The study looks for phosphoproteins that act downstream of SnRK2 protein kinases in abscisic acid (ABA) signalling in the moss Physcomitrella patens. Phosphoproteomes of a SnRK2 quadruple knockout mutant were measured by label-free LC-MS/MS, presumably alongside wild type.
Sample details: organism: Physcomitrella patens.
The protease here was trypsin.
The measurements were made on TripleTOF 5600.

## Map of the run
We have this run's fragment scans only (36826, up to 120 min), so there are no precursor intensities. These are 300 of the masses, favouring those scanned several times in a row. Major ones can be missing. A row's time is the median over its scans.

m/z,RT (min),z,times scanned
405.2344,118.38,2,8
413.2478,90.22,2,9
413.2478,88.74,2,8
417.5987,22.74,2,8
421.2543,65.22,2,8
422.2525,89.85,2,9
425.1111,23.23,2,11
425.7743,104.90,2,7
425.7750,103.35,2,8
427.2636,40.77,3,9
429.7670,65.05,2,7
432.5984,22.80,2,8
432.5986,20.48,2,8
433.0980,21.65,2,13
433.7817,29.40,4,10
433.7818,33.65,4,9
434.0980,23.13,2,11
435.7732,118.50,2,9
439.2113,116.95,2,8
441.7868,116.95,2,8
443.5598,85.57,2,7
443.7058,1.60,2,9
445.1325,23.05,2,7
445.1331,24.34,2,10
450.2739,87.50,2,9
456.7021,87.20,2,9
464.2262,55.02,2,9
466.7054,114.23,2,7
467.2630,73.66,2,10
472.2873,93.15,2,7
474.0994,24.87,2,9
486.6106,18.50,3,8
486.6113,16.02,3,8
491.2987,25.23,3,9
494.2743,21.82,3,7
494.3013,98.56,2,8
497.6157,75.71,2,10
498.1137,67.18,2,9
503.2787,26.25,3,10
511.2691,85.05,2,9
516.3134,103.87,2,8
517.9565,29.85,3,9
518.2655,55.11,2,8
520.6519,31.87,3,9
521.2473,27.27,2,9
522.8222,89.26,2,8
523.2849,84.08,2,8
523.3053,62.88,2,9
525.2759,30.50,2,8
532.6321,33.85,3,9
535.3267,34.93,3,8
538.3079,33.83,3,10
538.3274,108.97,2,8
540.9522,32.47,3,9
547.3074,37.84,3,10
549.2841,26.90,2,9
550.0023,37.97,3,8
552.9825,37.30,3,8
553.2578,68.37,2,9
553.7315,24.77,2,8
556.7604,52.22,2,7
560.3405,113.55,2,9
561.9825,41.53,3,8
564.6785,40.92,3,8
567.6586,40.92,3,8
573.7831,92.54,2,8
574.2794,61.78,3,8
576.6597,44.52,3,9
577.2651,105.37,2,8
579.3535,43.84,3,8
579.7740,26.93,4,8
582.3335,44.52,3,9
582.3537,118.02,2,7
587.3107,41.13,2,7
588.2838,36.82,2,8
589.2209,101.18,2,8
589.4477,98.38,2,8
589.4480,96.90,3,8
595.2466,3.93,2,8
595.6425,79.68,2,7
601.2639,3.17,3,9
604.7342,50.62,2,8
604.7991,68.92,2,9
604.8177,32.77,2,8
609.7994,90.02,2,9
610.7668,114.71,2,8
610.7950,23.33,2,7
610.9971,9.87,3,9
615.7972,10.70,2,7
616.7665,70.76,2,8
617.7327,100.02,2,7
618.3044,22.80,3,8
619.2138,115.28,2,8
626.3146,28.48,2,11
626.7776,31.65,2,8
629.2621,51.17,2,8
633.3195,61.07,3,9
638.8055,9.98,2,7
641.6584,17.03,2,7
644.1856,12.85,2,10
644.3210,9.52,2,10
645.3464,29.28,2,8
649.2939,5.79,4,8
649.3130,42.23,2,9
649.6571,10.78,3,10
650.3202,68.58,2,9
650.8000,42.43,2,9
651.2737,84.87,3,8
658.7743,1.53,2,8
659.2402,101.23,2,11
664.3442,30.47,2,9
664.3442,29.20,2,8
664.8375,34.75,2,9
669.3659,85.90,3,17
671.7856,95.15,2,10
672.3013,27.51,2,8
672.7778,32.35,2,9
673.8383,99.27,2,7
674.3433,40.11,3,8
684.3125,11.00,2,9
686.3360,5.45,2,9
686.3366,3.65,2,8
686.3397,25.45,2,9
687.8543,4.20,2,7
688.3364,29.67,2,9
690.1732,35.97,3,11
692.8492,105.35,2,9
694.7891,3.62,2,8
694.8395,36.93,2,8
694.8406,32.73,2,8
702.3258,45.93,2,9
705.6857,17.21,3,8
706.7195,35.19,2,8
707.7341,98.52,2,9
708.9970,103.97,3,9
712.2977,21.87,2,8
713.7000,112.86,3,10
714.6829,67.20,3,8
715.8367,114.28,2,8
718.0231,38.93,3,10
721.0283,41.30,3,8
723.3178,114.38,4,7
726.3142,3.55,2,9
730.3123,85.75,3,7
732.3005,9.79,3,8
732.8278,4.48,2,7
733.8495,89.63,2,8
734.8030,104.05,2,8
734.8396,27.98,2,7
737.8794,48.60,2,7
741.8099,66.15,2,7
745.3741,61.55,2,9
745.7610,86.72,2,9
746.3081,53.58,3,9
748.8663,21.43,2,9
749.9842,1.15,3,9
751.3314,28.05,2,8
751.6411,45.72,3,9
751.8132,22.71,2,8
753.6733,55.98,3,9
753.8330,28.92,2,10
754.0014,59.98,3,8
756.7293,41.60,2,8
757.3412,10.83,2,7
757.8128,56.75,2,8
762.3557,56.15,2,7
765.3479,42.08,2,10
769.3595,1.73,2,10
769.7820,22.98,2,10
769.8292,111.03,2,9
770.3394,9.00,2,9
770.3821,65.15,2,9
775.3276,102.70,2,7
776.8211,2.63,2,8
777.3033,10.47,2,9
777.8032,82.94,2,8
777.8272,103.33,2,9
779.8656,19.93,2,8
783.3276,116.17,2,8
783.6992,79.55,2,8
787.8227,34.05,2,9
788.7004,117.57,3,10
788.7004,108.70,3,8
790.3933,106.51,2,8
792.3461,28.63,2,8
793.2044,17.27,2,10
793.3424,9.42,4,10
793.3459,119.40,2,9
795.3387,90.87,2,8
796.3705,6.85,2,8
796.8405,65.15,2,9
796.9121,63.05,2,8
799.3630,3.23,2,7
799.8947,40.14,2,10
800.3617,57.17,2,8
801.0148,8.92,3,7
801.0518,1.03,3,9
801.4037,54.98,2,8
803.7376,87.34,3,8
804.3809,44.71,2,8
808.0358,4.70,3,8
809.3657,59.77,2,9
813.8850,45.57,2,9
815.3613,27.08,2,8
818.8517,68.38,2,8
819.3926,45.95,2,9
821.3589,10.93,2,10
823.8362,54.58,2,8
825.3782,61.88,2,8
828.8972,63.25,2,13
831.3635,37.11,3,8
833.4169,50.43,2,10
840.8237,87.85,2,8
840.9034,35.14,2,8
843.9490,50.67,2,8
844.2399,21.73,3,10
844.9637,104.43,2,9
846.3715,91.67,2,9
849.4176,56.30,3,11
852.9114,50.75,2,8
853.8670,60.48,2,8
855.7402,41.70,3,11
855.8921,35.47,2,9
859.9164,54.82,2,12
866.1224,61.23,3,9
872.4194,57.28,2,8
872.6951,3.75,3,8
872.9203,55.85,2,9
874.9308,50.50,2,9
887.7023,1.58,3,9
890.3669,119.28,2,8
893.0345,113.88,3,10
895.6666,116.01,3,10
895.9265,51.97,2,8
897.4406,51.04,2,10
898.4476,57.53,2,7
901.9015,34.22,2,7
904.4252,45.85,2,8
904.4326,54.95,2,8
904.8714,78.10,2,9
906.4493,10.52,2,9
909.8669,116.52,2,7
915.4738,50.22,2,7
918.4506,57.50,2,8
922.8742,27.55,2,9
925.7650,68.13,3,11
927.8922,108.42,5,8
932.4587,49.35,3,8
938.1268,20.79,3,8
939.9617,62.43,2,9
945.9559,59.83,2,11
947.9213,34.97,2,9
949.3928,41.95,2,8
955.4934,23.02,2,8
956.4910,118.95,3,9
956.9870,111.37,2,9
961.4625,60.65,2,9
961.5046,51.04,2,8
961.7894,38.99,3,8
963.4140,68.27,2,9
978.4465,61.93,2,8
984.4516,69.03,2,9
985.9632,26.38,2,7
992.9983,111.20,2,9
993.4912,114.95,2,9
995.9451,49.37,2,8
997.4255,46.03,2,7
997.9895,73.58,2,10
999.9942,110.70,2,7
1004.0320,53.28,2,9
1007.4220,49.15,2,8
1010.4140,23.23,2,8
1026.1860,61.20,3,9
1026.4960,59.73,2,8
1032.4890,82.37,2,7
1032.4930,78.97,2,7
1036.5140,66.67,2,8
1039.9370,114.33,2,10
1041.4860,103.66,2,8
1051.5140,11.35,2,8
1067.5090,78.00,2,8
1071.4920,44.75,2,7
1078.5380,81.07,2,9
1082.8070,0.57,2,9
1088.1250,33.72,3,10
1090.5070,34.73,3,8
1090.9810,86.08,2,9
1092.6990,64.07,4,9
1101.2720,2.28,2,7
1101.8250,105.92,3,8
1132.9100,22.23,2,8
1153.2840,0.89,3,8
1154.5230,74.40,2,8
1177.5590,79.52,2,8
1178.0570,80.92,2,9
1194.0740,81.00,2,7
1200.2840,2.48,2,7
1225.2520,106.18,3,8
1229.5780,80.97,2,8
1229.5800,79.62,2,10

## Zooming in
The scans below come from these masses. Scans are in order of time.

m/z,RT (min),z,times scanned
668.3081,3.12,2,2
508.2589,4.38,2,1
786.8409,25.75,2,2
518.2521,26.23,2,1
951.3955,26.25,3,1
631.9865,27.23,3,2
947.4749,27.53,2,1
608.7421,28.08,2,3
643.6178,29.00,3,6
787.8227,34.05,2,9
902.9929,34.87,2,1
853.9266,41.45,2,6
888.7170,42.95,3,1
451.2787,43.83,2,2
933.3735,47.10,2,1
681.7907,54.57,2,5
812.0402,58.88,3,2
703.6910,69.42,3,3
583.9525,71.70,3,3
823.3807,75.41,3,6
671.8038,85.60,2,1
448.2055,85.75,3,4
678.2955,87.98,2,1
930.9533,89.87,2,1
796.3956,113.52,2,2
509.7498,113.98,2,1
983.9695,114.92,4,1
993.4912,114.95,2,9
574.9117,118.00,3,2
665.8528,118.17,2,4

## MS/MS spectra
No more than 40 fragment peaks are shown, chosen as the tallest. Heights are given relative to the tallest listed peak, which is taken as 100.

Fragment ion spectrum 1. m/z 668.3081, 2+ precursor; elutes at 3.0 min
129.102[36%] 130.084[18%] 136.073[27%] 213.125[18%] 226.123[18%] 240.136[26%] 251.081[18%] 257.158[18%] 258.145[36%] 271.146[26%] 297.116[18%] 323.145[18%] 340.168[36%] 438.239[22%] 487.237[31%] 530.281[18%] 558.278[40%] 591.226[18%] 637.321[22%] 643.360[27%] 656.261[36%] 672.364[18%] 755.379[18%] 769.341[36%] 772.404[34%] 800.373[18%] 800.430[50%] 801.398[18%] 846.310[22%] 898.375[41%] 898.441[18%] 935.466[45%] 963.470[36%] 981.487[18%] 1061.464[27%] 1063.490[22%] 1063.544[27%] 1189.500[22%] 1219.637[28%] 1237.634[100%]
Fragment matches: 438.239: y3+ +YQK | 271.146: b2+ +RN | 656.261: b5+ +S(ph)FA | 769.341: b6+ +L | 898.375: b7+ +E | 1061.464: b8+ +Y | 1189.500: b9+ +Q | 129.102: y1-H2O+ | 258.145: y2-NH3+ | 340.168: b3-H3PO4+ | 487.237: b4-H3PO4+ | 558.278: b5-H3PO4+ | 963.470: b8-H3PO4+ | 136.073: imm. Y
Putative peptide: RNS(ph)FALEYQK
Confidence: 0.99

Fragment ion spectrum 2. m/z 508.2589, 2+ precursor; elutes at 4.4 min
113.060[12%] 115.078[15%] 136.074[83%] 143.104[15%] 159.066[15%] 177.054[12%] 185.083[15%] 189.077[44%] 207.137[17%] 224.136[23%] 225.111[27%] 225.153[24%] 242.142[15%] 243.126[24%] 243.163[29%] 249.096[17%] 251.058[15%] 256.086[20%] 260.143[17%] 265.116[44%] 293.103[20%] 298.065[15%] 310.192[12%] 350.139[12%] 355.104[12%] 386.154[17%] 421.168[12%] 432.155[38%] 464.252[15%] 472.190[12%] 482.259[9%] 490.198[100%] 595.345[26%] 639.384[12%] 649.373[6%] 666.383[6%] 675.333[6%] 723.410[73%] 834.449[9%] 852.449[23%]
Fragment matches: 482.259: y4+ | 595.345: y5+ +I | 666.383: y6+ +A | 723.410: y7+ +G | 852.449: y8+ +E | 350.139: b3+ +YEG | 421.168: b4+ +A | 464.252: y4-H2O+ | 834.449: y8-H2O+ | 265.116: a2+ | 136.074: imm. Y
Putative peptide: YEGAISFTK
Confidence: 0.99

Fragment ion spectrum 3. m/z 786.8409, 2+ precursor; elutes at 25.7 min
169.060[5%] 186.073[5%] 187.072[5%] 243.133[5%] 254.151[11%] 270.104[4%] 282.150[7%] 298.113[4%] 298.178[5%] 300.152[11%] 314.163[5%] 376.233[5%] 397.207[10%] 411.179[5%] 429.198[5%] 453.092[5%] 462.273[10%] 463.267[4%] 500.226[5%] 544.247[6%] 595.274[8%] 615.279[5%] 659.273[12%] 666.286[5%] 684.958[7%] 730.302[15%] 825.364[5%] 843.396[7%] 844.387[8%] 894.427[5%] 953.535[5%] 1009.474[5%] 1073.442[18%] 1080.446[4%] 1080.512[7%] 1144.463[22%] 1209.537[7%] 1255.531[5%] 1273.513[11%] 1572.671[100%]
Fragment matches: 397.207: y3+ +YSK | 544.247: y4+ +M(ox) | 659.273: y5+ +D | 843.396: y7+ +LA | 1073.442: y9+ +DD | 1144.463: y10+ +A | 1273.513: y11+ +E | 187.072: b2+ +EG | 300.152: b3+ +I | 429.198: b4+ +E | 500.226: b5+ +A | 730.302: b7+ +DD | 595.274: y5-CH4SO+ | 1255.531: y11-H2O+ | 169.060: b2-H2O+ | 282.150: b3-H2O+ | 825.364: b8-H2O+ | 1572.671: parent+
Putative peptide: EGIEADDLADM(ox)YSK
Confidence: 0.99

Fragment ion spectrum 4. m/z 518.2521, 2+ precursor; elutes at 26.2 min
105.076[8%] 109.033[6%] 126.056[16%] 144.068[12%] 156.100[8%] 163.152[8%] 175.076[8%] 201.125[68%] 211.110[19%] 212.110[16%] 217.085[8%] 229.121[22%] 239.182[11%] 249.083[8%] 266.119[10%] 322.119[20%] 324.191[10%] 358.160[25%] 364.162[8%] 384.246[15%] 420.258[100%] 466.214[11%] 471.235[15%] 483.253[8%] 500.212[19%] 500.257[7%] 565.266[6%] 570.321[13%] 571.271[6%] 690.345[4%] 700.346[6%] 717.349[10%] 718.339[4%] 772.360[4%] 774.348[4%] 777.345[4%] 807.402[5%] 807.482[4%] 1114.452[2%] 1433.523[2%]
Fragment matches: 565.266: y5+ | 807.402: y7+ +EL | 229.121: b2+ +DI | 358.160: b3+ +E | 570.321: b5+ +LV | 717.349: b6+ +M(ox) | 211.110: b2-H2O+ | 201.125: a2+
Putative peptide: DIELVM(ox)TQA
Confidence: 0.90

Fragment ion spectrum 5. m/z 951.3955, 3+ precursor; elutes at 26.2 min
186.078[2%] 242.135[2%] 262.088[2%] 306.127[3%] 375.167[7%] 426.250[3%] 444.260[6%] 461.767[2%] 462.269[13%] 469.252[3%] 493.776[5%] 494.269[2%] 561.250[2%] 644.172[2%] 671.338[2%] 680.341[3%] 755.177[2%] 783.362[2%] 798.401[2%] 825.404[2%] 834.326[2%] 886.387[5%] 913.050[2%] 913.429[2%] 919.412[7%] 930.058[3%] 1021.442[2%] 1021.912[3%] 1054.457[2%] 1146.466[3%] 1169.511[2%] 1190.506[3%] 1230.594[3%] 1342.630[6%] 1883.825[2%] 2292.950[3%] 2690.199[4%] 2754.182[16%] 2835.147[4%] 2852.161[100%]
Fragment matches: 493.776: y8++ | 1230.594: y10+ +ED | 1146.466: y19++ | 375.167: b3+ +LNM(ox) | 561.250: b4+ +W | 461.767: y8-CH4SO++ | 1342.630: y11-NH3+ | 1054.457: y18-NH3++ | 1190.506: y20-H3PO4++ | 930.058: parent-CH4SO+++ | 2852.161: parent+
Putative peptide: LNM(ox)WS(ph)YGDVESDEEDTPRRPM(ox)GR
Confidence: 0.30
Other possibilities: LNM(ox)WSYGDVES(ph)DEEDTPRRPM(ox)GR, 0.20; LNM(ox)WSY(ph)GDVESDEEDTPRRPM(ox)GR, 0.05

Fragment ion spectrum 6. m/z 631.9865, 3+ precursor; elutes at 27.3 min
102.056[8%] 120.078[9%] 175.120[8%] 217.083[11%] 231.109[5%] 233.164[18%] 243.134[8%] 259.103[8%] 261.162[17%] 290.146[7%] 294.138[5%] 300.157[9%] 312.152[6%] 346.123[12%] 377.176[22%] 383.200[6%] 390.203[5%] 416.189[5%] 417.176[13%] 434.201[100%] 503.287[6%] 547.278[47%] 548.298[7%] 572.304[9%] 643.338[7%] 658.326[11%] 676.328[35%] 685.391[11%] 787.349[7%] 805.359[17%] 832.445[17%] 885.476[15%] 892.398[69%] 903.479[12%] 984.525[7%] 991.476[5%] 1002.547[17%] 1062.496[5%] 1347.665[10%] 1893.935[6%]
Fragment matches: 175.120: y1+ +R | 290.146: y2+ +D | 377.176: y3+ +S | 434.201: y4+ +G | 547.278: y5+ +I | 676.328: y6+ +E | 805.359: y7+ +E | 892.398: y8+ +S | 991.476: y9+ +V | 1062.496: y10+ +A | 261.162: b2+ +FL | 503.287: b4+ +IE | 832.445: b7+ +TVE | 903.479: b8+ +A | 1002.547: b9+ +V | 1347.665: b12+ +SEE | 416.189: y4-H2O+ | 417.176: y4-NH3+ | 658.326: y6-H2O+ | 787.349: y7-H2O+ | 685.391: b6-H2O+ | 885.476: b8-H2O+ | 984.525: b9-H2O+ | 233.164: a2+ | 1893.935: parent+ | 217.083: int. SE | 243.134: int. IE | 300.157: int. VEA | 346.123: int. SEE | 102.056: imm. E | 120.078: imm. F
Putative peptide: FLIETVEAVSEEIGSDR
Confidence: 0.99

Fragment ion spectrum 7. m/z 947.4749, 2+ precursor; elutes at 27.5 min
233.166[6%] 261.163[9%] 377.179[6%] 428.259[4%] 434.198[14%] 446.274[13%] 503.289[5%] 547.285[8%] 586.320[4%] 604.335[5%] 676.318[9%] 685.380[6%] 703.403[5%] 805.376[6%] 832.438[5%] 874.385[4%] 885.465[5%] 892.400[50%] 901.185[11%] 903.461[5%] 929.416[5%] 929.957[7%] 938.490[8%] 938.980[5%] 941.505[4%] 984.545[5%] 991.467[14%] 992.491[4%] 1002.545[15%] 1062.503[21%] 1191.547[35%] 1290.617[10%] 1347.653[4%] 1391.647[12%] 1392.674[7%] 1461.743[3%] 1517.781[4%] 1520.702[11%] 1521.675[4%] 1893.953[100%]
Same neutral mass as scan 6, at another charge and at about the same time. Shared peaks include that scan's y3+, y4+, y5+, y6+, y7+, y8+, y9+ and y10+.
Fragment matches: 377.179: y3+ +SDR | 434.198: y4+ +G | 547.285: y5+ +I | 676.318: y6+ +E | 805.376: y7+ +E | 892.400: y8+ +S | 991.467: y9+ +V | 1062.503: y10+ +A | 1191.547: y11+ +E | 1290.617: y12+ +V | 1391.647: y13+ +T | 1520.702: y14+ +E | 261.163: b2+ +FL | 503.289: b4+ +IE | 604.335: b5+ +T | 703.403: b6+ +V | 832.438: b7+ +E | 1002.545: b9+ +AV | 1347.653: b12+ +SEE | 1517.781: b14+ +IG | 874.385: y8-H2O+ | 586.320: b5-H2O+ | 685.380: b6-H2O+ | 885.465: b8-H2O+ | 984.545: b9-H2O+ | 233.166: a2+ | 938.980: parent-NH3++ | 1893.953: parent+
Putative peptide: FLIETVEAVSEEIGSDR
Confidence: 0.99

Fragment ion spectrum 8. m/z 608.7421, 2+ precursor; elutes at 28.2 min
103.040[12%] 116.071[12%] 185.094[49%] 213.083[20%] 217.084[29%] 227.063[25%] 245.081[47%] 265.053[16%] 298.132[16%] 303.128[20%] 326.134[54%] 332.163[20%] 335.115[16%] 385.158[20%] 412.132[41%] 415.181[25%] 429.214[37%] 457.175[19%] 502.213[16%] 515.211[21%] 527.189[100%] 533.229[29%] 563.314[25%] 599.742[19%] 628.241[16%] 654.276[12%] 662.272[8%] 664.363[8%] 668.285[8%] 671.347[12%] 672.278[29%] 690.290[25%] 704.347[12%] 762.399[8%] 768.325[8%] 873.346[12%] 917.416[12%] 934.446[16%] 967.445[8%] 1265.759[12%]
Fragment matches: 116.071: y1+ +P | 527.189: y4+ +PFS(ph) | 628.241: y5+ +T | 873.346: y8+ +ASS | 245.081: b2+ +ED | 415.181: b4+ +VA | 502.213: b5+ +S | 690.290: b7+ +ST | 185.094: y2-H3PO4+ | 265.053: y2-H2O+ | 332.163: y3-H3PO4+ | 412.132: y3-H2O+ | 429.214: y4-H3PO4+ | 227.063: b2-H2O+ | 326.134: b3-H2O+ | 672.278: b7-H2O+ | 217.084: a2+ | 599.742: parent-H2O++
Putative peptide: EDVASSTPFS(ph)P
Confidence: 0.99

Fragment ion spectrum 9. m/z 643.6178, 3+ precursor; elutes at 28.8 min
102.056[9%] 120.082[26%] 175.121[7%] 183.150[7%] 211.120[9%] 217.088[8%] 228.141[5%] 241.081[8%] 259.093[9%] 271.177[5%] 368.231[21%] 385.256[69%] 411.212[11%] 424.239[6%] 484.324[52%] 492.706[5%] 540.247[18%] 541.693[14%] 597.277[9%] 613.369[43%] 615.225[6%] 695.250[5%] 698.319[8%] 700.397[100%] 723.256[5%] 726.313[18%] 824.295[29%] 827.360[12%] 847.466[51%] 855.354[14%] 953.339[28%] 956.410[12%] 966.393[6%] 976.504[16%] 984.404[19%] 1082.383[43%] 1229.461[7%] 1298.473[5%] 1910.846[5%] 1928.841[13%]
Fragment matches: 175.121: y1+ +R | 385.256: y3+ +PI | 484.324: y4+ +V | 613.369: y5+ +E | 700.397: y6+ +S | 847.466: y7+ +F | 424.239: y7++ | 976.504: y8+ +E | 228.141: b2+ +AR | 695.250: b6+ | 824.295: b7+ +E | 953.339: b8+ +E | 1082.383: b9+ +E | 541.693: b9++ | 1229.461: b10+ +F | 615.225: b10++ | 723.256: b12++ +SE | 271.177: y2-NH3+ | 368.231: y3-NH3+ | 211.120: b2-NH3+ | 411.212: b4-H3PO4+ | 540.247: b5-H3PO4+ | 597.277: b6-H3PO4+ | 726.313: b7-H3PO4+ | 855.354: b8-H3PO4+ | 984.404: b9-H3PO4+ | 492.706: b9-H3PO4++ | 1298.473: b11-H2O+ | 1928.841: parent+ | 241.081: int. EE-H2O | 259.093: int. EE | 102.056: imm. E | 120.082: imm. F
Putative peptide: ARNS(ph)EGEEEFSEVPIR
Confidence: 0.99

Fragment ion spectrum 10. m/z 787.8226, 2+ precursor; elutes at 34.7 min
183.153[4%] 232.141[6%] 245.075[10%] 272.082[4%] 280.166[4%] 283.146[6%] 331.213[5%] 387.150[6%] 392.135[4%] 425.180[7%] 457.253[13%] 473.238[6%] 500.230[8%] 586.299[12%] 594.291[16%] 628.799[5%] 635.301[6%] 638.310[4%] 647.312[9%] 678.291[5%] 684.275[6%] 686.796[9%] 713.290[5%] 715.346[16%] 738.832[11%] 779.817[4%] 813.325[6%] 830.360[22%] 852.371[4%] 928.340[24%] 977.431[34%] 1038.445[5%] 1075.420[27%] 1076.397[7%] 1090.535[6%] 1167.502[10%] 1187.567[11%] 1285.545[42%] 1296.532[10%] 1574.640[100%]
Fragment matches: 232.141: y2+ +GR | 331.213: y3+ +V | 684.275: y6+ +EGS(ph) | 813.325: y7+ +E | 928.340: y8+ +D | 1075.420: y9+ +F | 1285.545: y11+ +PL | 686.796: y12++ +S | 387.150: b4+ | 500.230: b5+ +L | 647.312: b6+ +F | 457.253: y5-H3PO4+ | 586.299: y6-H3PO4+ | 715.346: y7-H3PO4+ | 830.360: y8-H3PO4+ | 977.431: y9-H3PO4+ | 1090.535: y10-H3PO4+ | 1187.567: y11-H3PO4+ | 594.291: y11-H3PO4++ | 678.291: y12-NH3++ | 738.832: parent-H3PO4++ | 1574.640: parent+ | 473.238: int. PLFD
Putative peptide: DSSPLFDEEGS(ph)VGR
Confidence: 0.99

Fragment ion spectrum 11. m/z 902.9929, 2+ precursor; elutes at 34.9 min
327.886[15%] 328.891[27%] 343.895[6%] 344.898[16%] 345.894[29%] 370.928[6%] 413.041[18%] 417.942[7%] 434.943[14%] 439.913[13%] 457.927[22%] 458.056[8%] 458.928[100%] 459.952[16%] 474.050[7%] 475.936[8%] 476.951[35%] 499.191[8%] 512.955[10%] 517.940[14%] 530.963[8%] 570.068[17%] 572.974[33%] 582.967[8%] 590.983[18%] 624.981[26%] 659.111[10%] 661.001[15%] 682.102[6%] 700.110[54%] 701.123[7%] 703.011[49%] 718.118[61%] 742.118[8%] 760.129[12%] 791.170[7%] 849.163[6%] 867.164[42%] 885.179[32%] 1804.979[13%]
Fragment matches: 1804.979: parent+
Putative peptide: TTLTAALTM(ox)ALAAAGGGVAK
Confidence: 0.60

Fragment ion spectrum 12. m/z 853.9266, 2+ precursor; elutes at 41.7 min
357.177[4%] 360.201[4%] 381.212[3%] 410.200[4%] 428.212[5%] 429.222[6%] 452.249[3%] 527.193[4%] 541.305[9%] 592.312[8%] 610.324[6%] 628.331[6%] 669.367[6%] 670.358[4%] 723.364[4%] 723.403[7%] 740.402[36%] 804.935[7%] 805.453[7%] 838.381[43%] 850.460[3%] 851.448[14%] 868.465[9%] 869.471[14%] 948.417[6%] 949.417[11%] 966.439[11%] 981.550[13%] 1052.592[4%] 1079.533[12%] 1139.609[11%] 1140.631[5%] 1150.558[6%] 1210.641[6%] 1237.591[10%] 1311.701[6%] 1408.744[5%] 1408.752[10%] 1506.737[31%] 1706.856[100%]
Fragment matches: 360.201: y3+ +QGR | 527.193: y4+ +S(ph) | 838.381: y7+ +PTL | 966.439: y8+ +Q | 1079.533: y9+ +L | 1150.558: y10+ +A | 1237.591: y11+ +S | 1506.737: y14+ +PTA | 628.331: b7+ | 869.471: b9+ +LQ | 429.222: y4-H3PO4+ | 740.402: y7-H3PO4+ | 868.465: y8-H3PO4+ | 948.417: y8-H2O+ | 949.417: y8-NH3+ | 981.550: y9-H3PO4+ | 1052.592: y10-H3PO4+ | 1139.609: y11-H3PO4+ | 1210.641: y12-H3PO4+ | 1311.701: y13-H3PO4+ | 1408.752: y14-H3PO4+ | 381.212: b4-H2O+ | 452.249: b5-H2O+ | 610.324: b7-H2O+ | 723.403: b8-H2O+ | 851.448: b9-H2O+ | 804.935: parent-H3PO4++ | 1706.856: parent+ | 357.177: int. PTAS | 428.212: int. PTASA
Putative peptide: SLPTASALQPTLS(ph)QGR
Confidence: 0.95

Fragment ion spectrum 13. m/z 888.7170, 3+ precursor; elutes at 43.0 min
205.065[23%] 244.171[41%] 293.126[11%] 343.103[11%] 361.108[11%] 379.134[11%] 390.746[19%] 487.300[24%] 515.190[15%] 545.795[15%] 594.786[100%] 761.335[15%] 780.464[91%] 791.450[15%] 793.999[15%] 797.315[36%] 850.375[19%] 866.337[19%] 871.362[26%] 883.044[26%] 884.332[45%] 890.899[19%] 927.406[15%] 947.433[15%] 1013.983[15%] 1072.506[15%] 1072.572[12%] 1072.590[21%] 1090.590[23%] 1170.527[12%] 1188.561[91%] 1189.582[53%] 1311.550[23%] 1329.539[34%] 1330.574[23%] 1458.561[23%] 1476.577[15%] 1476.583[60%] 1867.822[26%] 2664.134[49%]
Fragment matches: 780.464: y8+ | 1188.561: y12+ | 594.786: y12++ | 890.899: y18++ | 1867.822: y19+ +S | 205.065: b2+ +M(ox)G | 379.134: b4+ +SS | 797.315: b8+ | 884.332: b9+ +S | 1329.539: b14+ | 1476.577: b15+ +M(ox) | 1090.590: y12-H3PO4+ | 545.795: y12-H3PO4++ | 866.337: b9-H2O+ | 1311.550: b14-H2O+ | 1458.561: b15-H2O+ | 883.044: parent-NH3+++ | 2664.134: parent+
Putative peptide: M(ox)GSSPYGTSPGGSFM(ox)PGSS(ph)PPVGSVPK
Confidence: 0.75
Other possibilities: M(ox)GSSPYGTSPGGSFM(ox)PGS(ph)SPPVGSVPK, 0.15

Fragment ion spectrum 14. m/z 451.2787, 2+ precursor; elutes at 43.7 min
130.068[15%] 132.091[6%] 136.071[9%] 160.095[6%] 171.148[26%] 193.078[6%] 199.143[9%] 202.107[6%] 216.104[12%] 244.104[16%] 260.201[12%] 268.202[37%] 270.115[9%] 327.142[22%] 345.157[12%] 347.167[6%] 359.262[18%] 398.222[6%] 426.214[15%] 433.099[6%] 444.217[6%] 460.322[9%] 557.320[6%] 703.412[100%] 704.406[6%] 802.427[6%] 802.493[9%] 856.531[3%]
Fragment matches: 260.201: y2+ +LK | 359.262: y3+ +V | 460.322: y4+ +T | 703.412: y6+ +GW | 802.493: y7+ +V | 199.143: b2+ +VV | 171.148: a2+ | 345.157: int. GWT
Putative peptide: VVGWTVLK
Confidence: 0.98

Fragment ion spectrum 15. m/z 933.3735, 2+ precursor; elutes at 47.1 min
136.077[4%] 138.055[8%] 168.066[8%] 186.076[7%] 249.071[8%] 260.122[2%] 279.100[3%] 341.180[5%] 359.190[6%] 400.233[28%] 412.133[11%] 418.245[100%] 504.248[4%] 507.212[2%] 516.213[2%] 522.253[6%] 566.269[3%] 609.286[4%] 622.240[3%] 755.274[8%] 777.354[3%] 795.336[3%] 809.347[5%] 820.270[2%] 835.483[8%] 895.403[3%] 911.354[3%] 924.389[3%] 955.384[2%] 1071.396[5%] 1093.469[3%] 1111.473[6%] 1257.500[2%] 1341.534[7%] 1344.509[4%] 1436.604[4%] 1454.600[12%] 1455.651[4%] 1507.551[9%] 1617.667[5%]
Fragment matches: 249.071: y2+ +DD | 412.133: y3+ +Y | 755.274: y6+ +DDL | 911.354: y8+ +GV | 1071.396: y9+ +C(cam) | 1344.509: y12+ +SGE | 1507.551: y13+ +Y | 260.122: b3+ +SAT | 359.190: b4+ +V | 522.253: b5+ +Y | 609.286: b6+ +S | 955.384: b9+ +GEC(cam) | 1111.473: b11+ +GV | 1341.534: b13+ +DD | 1454.600: b14+ +L | 1617.667: b15+ +Y | 507.212: y4-H2O+ | 622.240: y5-H2O+ | 341.180: b4-H2O+ | 504.248: b5-H2O+ | 777.354: b8-H2O+ | 1093.469: b11-H2O+ | 1436.604: b14-H2O+ | 136.077: imm. Y
Putative peptide: SATVYSGEC(cam)GVDDLYDD
Confidence: 0.99

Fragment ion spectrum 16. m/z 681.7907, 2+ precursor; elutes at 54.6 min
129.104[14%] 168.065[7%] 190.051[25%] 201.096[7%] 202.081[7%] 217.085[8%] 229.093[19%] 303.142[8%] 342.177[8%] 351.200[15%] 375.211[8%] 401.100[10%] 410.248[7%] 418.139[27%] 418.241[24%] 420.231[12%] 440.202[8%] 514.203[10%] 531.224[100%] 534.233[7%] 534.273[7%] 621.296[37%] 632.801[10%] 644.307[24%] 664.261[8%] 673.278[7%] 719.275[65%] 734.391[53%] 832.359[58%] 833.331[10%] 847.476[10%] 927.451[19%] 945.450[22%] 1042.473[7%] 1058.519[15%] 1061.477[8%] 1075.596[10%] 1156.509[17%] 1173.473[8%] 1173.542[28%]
Fragment matches: 351.200: y3+ +FGK | 719.275: y6+ +SNS(ph) | 832.359: y7+ +L | 945.450: y8+ +L | 1173.542: y10+ +NN | 190.051: b1+ +(ac)-M(ox) | 418.139: b3+ +NN | 531.224: b4+ +L | 644.307: b5+ +L | 129.104: y1-H2O+ | 534.273: y5-H3PO4+ | 621.296: y6-H3PO4+ | 734.391: y7-H3PO4+ | 847.476: y8-H3PO4+ | 1156.509: y10-NH3+ | 514.203: b4-NH3+ | 1061.477: b9-H3PO4+ | 632.801: parent-H3PO4++ | 673.278: parent-NH3++ | 201.096: int. NN-CO | 202.081: int. SN | 229.093: int. NN | 342.177: int. NNL
Putative peptide: (ac)-M(ox)NNLLSNS(ph)FGK
Confidence: 0.99

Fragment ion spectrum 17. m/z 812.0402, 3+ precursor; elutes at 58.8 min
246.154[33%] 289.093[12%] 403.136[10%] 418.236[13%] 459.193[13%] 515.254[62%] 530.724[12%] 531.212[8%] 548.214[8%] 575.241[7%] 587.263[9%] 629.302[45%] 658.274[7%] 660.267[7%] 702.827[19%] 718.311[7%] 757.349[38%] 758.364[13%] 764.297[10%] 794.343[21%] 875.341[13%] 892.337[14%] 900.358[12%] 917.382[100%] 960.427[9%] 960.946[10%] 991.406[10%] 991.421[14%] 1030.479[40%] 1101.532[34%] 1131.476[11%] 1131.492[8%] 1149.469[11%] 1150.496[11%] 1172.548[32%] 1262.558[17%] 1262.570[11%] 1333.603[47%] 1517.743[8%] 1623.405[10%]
Fragment matches: 246.154: y2+ +AR | 515.254: y5+ +PGD | 629.302: y6+ +N | 757.349: y7+ +Q | 917.382: y8+ +C(cam) | 459.193: y8++ | 1030.479: y9+ +L | 1101.532: y10+ +A | 1172.548: y11+ +A | 548.214: b5+ | 764.297: b7+ +TD | 892.337: b8+ +Q | 991.421: b9+ +V | 1149.469: b11+ +SA | 1262.570: b12+ +L | 1333.603: b13+ +A | 1517.743: b15+ +AL | 900.358: y8-NH3+ | 1131.476: b11-H2O+ | 403.136: int. C(cam)QN
Putative peptide: NATNM(ox)TDQVSALAALC(cam)QNPGDAR
Confidence: 0.99

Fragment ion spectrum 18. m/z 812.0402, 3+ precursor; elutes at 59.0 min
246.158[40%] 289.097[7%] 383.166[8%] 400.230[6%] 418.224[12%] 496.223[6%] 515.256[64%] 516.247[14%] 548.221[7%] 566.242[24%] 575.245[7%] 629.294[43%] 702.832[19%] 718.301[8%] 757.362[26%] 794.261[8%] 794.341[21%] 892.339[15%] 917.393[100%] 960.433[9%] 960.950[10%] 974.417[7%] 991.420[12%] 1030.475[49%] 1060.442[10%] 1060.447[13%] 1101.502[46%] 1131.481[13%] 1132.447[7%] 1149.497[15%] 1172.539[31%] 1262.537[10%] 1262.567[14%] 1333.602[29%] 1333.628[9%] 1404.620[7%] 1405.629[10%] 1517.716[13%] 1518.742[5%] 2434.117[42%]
The same precursor as scan 17 and at about the same time. The peaks in common include that scan's b15+, y2+, y5+, y6+, y7+, y8+, y9+ and y11+.
Fragment matches: 246.158: y2+ +AR | 515.256: y5+ +PGD | 629.294: y6+ +N | 757.362: y7+ +Q | 917.393: y8+ +C(cam) | 1030.475: y9+ +L | 1101.502: y10+ +A | 1172.539: y11+ +A | 548.221: b5+ | 892.339: b8+ +TDQ | 991.420: b9+ +V | 1149.497: b11+ +SA | 1262.567: b12+ +L | 1333.602: b13+ +A | 1404.620: b14+ +A | 1517.716: b15+ +L | 383.166: b4-H2O+ | 1060.442: b10-H2O+ | 1131.481: b11-H2O+ | 1132.447: b11-NH3+ | 2434.117: parent+ | 289.097: int. C(cam)Q | 1405.629: b14+ M+1
Putative peptide: NATNM(ox)TDQVSALAALC(cam)QNPGDAR
Confidence: 0.99

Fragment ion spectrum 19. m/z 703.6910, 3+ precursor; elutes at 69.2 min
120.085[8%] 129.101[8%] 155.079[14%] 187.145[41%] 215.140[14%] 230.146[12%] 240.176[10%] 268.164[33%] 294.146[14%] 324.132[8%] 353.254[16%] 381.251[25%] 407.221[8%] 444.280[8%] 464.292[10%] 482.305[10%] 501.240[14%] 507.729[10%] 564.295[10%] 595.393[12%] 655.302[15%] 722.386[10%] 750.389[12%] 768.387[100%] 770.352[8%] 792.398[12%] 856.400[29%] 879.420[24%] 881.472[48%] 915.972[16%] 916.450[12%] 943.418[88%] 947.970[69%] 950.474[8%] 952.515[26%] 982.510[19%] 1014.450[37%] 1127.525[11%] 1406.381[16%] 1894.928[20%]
Fragment matches: 294.146: y2+ +M(ox)K | 655.302: y5+ +M(ox)TL | 856.400: y7+ +SN | 943.418: y8+ +S | 1014.450: y9+ +A | 507.729: y9++ | 1127.525: y10+ +L | 1894.928: y19+ | 947.970: y19++ | 215.140: b2+ +TL | 482.305: b5+ +PGL | 595.393: b6+ +I | 982.510: b11+ | 129.101: y1-H2O+ | 444.280: y4-CH4SO+ | 879.420: y8-CH4SO+ | 464.292: b5-H2O+ | 187.145: a2+ | 268.164: int. LPG | 381.251: int. LPGL
Putative peptide: TLPGLIGGSADLASSNM(ox)TLM(ox)K
Confidence: 0.90

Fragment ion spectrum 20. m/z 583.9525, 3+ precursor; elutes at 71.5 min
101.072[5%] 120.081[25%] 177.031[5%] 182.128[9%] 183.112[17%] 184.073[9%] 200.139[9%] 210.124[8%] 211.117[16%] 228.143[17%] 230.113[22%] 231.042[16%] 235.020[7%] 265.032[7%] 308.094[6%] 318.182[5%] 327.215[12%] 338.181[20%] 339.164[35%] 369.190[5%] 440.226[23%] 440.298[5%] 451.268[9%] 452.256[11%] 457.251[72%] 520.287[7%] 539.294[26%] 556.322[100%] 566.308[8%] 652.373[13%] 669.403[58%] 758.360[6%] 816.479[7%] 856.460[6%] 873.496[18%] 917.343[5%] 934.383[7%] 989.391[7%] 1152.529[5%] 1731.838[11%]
Fragment matches: 230.113: y2+ +PN | 457.251: y4+ +AR | 556.322: y5+ +V | 669.403: y6+ +L | 816.479: y7+ +F | 873.496: y8+ +G | 934.383: b6+ | 369.190: y3-NH3+ | 440.226: y4-NH3+ | 539.294: y5-NH3+ | 652.373: y6-NH3+ | 856.460: y8-NH3+ | 210.124: b2-H2O+ | 338.181: b3-H2O+ | 339.164: b3-NH3+ | 451.268: b4-H2O+ | 452.256: b4-NH3+ | 917.343: b6-NH3+ | 101.072: a1+ | 200.139: a2+ | 318.182: int. GFL | 327.215: int. VAR | 440.298: int. LVAR | 120.081: imm. F
Putative peptide: QVQIC(gsh)GFLVARPN
Confidence: 0.90

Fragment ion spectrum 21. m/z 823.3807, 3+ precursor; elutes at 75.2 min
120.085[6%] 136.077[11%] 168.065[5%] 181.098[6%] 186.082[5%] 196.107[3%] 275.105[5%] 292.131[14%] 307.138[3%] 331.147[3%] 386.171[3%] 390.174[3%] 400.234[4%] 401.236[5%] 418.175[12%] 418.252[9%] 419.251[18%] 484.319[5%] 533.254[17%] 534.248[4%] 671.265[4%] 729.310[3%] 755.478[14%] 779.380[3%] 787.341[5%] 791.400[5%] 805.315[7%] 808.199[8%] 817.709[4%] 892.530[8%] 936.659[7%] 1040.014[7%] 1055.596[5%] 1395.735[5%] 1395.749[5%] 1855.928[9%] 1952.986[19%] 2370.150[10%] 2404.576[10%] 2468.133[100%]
Fragment matches: 484.319: y4+ | 755.478: y7+ +GTL | 892.530: y8+ +H | 1055.596: y9+ +Y | 1395.735: y13+ | 1855.928: y17+ | 1952.986: y18+ +P | 292.131: b2+ +YQ | 1040.014: y20-H3PO4++ | 275.105: b2-NH3+ | 418.175: b4-H3PO4+ | 817.709: parent-NH3+++ | 2468.133: parent+ | 136.077: imm. Y
Putative peptide: YQGS(ph)PPSFEGPGEYHGTLPIVR
Confidence: 0.90

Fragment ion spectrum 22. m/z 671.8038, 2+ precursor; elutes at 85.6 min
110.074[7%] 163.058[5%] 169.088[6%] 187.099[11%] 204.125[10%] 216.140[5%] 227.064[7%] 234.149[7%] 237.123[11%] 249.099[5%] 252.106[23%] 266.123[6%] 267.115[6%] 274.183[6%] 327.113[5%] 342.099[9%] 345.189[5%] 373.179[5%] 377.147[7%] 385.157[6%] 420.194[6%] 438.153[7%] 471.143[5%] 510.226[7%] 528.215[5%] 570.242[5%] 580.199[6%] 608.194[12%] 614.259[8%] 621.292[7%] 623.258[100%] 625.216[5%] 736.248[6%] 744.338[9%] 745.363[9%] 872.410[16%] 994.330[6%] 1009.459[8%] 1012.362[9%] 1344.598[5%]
Fragment matches: 274.183: y2+ +VR | 744.338: y6+ | 872.410: y8+ +GA | 1009.459: y9+ +H | 528.215: b5+ | 110.074: imm. H
Putative peptide: GFEHGAPEDEVR
Confidence: 0.85

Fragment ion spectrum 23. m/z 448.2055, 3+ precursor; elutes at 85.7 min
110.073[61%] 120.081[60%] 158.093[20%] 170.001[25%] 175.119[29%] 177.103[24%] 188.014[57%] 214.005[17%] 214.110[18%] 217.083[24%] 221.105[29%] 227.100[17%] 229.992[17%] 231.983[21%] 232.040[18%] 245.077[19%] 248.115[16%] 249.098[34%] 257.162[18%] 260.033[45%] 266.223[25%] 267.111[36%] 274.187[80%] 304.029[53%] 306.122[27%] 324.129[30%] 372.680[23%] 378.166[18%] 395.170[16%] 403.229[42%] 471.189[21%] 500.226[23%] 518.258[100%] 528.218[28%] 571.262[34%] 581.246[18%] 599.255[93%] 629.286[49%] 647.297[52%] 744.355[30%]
Same neutral mass as scan 22, in a different charge state and at about the same time. Shared peaks include scan 22's b5+, y2+ and y6+.
Fragment matches: 175.119: y1+ +R | 274.187: y2+ +V | 403.229: y3+ +E | 518.258: y4+ +D | 647.297: y5+ +E | 744.355: y6+ +P | 372.680: y6++ | 528.218: b5+ | 599.255: b6+ +A | 158.093: y1-NH3+ | 257.162: y2-NH3+ | 629.286: y5-H2O+ | 227.100: b4-H2O++ | 581.246: b6-H2O+ | 177.103: a2+ | 500.226: a5+ | 571.262: a6+ | 217.083: int. ED-CO | 245.077: int. ED | 249.098: int. EH-H2O | 267.111: int. EH | 324.129: int. EHG | 395.170: int. EHGA | 110.073: imm. H | 120.081: imm. F
Putative peptide: GFEHGAPEDEVR
Confidence: 0.99

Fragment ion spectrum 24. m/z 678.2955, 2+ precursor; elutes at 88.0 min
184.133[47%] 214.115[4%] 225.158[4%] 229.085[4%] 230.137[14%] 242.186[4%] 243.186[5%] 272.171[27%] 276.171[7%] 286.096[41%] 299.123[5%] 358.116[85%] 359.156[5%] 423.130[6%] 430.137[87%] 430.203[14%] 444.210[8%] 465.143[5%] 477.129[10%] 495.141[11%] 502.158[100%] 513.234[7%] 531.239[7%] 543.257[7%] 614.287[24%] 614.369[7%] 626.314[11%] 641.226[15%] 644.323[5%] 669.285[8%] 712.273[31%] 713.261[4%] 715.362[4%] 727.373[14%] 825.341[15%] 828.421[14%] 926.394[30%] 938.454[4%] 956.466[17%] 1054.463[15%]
Fragment matches: 272.171: y2+ +PR | 641.226: y5+ +SDS(ph) | 712.273: y6+ +A | 825.341: y7+ +I | 926.394: y8+ +T | 1054.463: y10+ +GA | 359.156: b4+ | 531.239: b6+ +AT | 644.323: b7+ +I | 715.362: b8+ +A | 543.257: y5-H3PO4+ | 614.287: y6-H3PO4+ | 727.373: y7-H3PO4+ | 828.421: y8-H3PO4+ | 956.466: y10-H3PO4+ | 513.234: b6-H2O+ | 626.314: b7-H2O+ | 669.285: parent-H2O++
Putative peptide: SDVGATIASDS(ph)PR
Confidence: 0.90
Other possibilities: SDVGATIAS(ph)DSPR, 0.05

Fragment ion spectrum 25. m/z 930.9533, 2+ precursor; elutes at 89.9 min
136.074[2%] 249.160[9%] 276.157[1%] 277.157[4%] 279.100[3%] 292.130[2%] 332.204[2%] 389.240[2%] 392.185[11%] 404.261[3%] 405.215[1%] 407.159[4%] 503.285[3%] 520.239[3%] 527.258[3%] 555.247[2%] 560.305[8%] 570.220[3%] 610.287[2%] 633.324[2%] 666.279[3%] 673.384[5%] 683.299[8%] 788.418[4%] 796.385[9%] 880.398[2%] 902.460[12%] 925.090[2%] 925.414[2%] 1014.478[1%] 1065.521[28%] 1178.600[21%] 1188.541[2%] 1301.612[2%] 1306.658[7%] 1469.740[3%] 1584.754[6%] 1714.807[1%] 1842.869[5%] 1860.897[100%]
Fragment matches: 276.157: y2+ +EK | 389.240: y3+ +I | 503.285: y4+ +N | 560.305: y5+ +G | 673.384: y6+ +L | 788.418: y7+ +D | 902.460: y8+ +N | 1065.521: y9+ +Y | 1178.600: y10+ +I | 1306.658: y11+ +Q | 1469.740: y12+ +Y | 1584.754: y13+ +D | 277.157: b2+ +IY | 392.185: b3+ +D | 555.247: b4+ +Y | 683.299: b5+ +Q | 796.385: b6+ +I | 1188.541: b9+ +YND | 1301.612: b10+ +L | 1714.807: b14+ | 666.279: b5-NH3+ | 249.160: a2+ | 1860.897: parent+ | 279.100: int. YD | 292.130: int. YQ | 405.215: int. YQI | 407.159: int. DYQ | 520.239: int. DYQI | 570.220: int. YDYQ | 136.074: imm. Y
Putative peptide: IYDYQIYNDLGNIEK
Confidence: 0.99

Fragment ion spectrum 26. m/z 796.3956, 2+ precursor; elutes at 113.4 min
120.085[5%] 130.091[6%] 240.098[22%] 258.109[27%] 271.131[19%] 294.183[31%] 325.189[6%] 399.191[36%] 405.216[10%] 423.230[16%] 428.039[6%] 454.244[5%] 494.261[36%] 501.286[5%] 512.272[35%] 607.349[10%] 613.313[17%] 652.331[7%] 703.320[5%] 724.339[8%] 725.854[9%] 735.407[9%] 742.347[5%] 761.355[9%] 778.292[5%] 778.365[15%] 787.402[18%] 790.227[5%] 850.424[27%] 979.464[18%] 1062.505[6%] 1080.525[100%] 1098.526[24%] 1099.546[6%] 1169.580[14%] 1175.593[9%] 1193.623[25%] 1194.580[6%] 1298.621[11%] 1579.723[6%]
Fragment matches: 294.183: y2+ +FK | 423.230: y3+ +E | 494.261: y4+ +A | 607.349: y5+ +I | 735.407: y6+ +Q | 850.424: y7+ +D | 979.464: y8+ +E | 1080.525: y9+ +T | 1193.623: y10+ +L | 725.854: y12++ +EQ | 271.131: b2+ +(ac)-VE | 399.191: b3+ +Q | 512.272: b4+ +L | 613.313: b5+ +T | 1098.526: b9+ | 1169.580: b10+ +A | 1298.621: b11+ +E | 405.216: y3-H2O+ | 1062.505: y9-H2O+ | 1175.593: y10-H2O+ | 652.331: y11-H2O++ | 724.339: b6-H2O+ | 787.402: parent-H2O++ | 240.098: int. EQ-H2O | 258.109: int. EQ
Putative peptide: (ac)-VEQLTEDQIAEFK
Confidence: 0.99

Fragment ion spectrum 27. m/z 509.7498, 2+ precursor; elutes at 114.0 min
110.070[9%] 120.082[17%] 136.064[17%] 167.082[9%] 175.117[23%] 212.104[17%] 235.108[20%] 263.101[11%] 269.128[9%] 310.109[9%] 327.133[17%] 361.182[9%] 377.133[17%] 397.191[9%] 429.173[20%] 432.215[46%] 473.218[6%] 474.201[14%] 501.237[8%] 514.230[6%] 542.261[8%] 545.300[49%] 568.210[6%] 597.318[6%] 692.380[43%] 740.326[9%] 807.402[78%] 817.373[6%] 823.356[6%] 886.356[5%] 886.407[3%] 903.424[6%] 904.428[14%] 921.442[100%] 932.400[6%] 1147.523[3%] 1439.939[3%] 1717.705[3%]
Fragment matches: 175.117: y1+ +R | 432.215: y3+ +QE | 545.300: y4+ +L | 692.380: y5+ +F | 807.402: y6+ +D | 921.442: y7+ +N | 212.104: b2+ +PN | 327.133: b3+ +D | 474.201: b4+ +F | 903.424: y7-H2O+ | 904.428: y7-NH3+ | 310.109: b3-NH3+ | 501.237: parent-NH3++ | 235.108: int. DF-CO | 263.101: int. DF | 120.082: imm. F
Putative peptide: PNDFLQER
Confidence: 0.99

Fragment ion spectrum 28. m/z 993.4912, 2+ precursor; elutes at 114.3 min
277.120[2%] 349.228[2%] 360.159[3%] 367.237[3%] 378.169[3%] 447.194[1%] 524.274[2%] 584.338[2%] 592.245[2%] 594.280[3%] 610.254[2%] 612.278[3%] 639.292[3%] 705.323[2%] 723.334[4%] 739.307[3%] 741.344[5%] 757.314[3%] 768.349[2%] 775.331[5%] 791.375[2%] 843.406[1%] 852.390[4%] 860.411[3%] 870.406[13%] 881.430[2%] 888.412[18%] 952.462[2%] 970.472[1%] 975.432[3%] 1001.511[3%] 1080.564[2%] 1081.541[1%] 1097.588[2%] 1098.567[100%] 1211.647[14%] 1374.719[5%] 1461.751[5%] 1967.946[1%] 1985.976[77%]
Fragment matches: 791.375: y7+ | 1001.511: y9+ +PL | 1098.567: y10+ +P | 1211.647: y11+ +L | 1374.719: y12+ +Y | 1461.751: y13+ +S | 277.120: b2+ +FE | 378.169: b3+ +T | 612.278: b5+ +FS | 775.331: b6+ +Y | 888.412: b7+ +L | 1080.564: y10-H2O+ | 1081.541: y10-NH3+ | 360.159: b3-H2O+ | 757.314: b6-H2O+ | 870.406: b7-H2O+ | 1985.976: parent+ | 524.274: int. PPLTD
Putative peptide: FETFSYLPPLTDDEIAK
Confidence: 0.99

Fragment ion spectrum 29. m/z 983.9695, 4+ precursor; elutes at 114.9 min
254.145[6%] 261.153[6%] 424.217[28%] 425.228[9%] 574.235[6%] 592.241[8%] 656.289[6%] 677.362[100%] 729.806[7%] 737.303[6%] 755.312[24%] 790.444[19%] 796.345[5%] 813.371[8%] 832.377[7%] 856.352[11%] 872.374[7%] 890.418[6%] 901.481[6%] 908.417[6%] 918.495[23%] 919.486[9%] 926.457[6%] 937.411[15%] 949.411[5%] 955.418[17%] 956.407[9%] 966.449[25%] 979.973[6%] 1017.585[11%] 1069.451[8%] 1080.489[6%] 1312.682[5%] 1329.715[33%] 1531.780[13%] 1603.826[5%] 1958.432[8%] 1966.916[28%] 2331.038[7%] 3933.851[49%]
Fragment matches: 261.153: y2+ +NK | 424.217: y3+ +Y | 677.362: y6+ +PGV | 790.444: y7+ +L | 918.495: y8+ +Q | 1017.585: y9+ +V | 1329.715: y12+ +PTN | 1531.780: y14+ +DS | 2331.038: b21+ | 901.481: y8-NH3+ | 1312.682: y12-NH3+ | 979.973: y18-H2O++ | 1966.916: parent++
Putative peptide: MGGTTQYTVNNQM(diox)VNATLM(ox)NIADSPTNVQLPGVYNK
Confidence: 0.20
Other possibilities: M(diox)GGTTQYTVNNQMVNATLM(ox)NIADSPTNVQLPGVYNK, 0.10

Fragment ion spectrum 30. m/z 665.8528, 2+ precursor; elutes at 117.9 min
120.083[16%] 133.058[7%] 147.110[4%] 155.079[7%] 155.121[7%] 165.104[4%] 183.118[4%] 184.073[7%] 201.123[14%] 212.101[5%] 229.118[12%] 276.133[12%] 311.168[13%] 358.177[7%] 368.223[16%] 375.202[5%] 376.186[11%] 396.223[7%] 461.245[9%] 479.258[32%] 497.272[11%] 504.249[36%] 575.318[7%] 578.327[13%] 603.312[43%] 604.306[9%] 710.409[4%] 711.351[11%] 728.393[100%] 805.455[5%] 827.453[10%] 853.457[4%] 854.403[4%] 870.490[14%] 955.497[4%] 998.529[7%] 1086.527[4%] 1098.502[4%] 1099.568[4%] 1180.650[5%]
Fragment matches: 728.393: y8+ | 827.453: y9+ +V | 229.118: b2+ +DL | 376.186: b3+ +F | 504.249: b4+ +Q | 603.312: b5+ +V | 998.529: b10+ | 1099.568: b11+ +T | 358.177: b3-H2O+ | 853.457: b8-NH3+ | 1180.650: b12-H2O+ | 201.123: a2+ | 575.318: a5+ | 276.133: int. FQ | 375.202: int. FQV | 396.223: int. PGIGA | 497.272: int. PGIGAT | 120.083: imm. F
Putative peptide: DLFQVPGIGATVN
Confidence: 0.99

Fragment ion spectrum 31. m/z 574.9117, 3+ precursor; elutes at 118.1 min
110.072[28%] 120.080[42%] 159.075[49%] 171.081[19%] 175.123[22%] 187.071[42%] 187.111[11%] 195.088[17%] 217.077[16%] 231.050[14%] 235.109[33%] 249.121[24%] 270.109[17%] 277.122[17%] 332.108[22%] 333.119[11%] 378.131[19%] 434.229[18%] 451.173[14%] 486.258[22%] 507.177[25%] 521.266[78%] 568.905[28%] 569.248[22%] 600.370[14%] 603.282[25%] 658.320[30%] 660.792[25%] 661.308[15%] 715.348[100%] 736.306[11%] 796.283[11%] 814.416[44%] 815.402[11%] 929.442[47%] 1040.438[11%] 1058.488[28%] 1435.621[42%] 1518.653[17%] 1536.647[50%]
Fragment matches: 434.229: y4+ | 521.266: y5+ +S | 658.320: y6+ +H | 715.348: y7+ +G | 814.416: y8+ +V | 929.442: y9+ +D | 1058.488: y10+ +E | 603.282: y11++ +F | 660.792: y12++ +D | 1435.621: y13+ +D | 1536.647: y14+ +T | 187.071: b2+ +DA | 1518.653: y14-H2O+ | 270.109: b3-H2O+ | 159.075: a2+ | 568.905: parent-H2O+++ | 195.088: int. GH | 332.108: int. TDD | 378.131: int. DDF | 110.072: imm. H | 120.080: imm. F
Putative peptide: DATDDFEDVGHSTSAR
Confidence: 0.99

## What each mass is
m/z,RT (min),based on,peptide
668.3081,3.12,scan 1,RNS(ph)FALEYQK
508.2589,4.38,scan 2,YEGAISFTK
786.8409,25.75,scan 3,EGIEADDLADM(ox)YSK
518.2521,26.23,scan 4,DIELVM(ox)TQA
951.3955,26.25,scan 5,LNM(ox)WS(ph)YGDVESDEEDTPRRPM(ox)GR (only a guess)
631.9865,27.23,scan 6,FLIETVEAVSEEIGSDR
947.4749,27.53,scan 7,FLIETVEAVSEEIGSDR
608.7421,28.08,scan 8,EDVASSTPFS(ph)P
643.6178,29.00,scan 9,ARNS(ph)EGEEEFSEVPIR
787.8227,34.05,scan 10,DSSPLFDEEGS(ph)VGR
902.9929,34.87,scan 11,TTLTAALTM(ox)ALAAAGGGVAK (uncertain)
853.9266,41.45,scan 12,SLPTASALQPTLS(ph)QGR
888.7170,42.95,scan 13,M(ox)GSSPYGTSPGGSFM(ox)PGSS(ph)PPVGSVPK (site uncertain)
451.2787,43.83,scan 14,VVGWTVLK
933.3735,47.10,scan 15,SATVYSGEC(cam)GVDDLYDD
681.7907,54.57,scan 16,(ac)-M(ox)NNLLSNS(ph)FGK
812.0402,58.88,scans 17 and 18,NATNM(ox)TDQVSALAALC(cam)QNPGDAR
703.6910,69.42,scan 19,TLPGLIGGSADLASSNM(ox)TLM(ox)K
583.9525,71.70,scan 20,QVQIC(gsh)GFLVARPN
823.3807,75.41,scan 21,YQGS(ph)PPSFEGPGEYHGTLPIVR
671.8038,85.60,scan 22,GFEHGAPEDEVR
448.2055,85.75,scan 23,GFEHGAPEDEVR
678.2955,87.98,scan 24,SDVGATIASDS(ph)PR (site uncertain)
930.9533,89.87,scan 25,IYDYQIYNDLGNIEK
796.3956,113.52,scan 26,(ac)-VEQLTEDQIAEFK
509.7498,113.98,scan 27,PNDFLQER
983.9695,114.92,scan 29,MGGTTQYTVNNQM(diox)VNATLM(ox)NIADSPTNVQLPGVYNK (only a guess)
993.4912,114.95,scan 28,FETFSYLPPLTDDEIAK
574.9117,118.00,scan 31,DATDDFEDVGHSTSAR
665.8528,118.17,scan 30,DLFQVPGIGATVN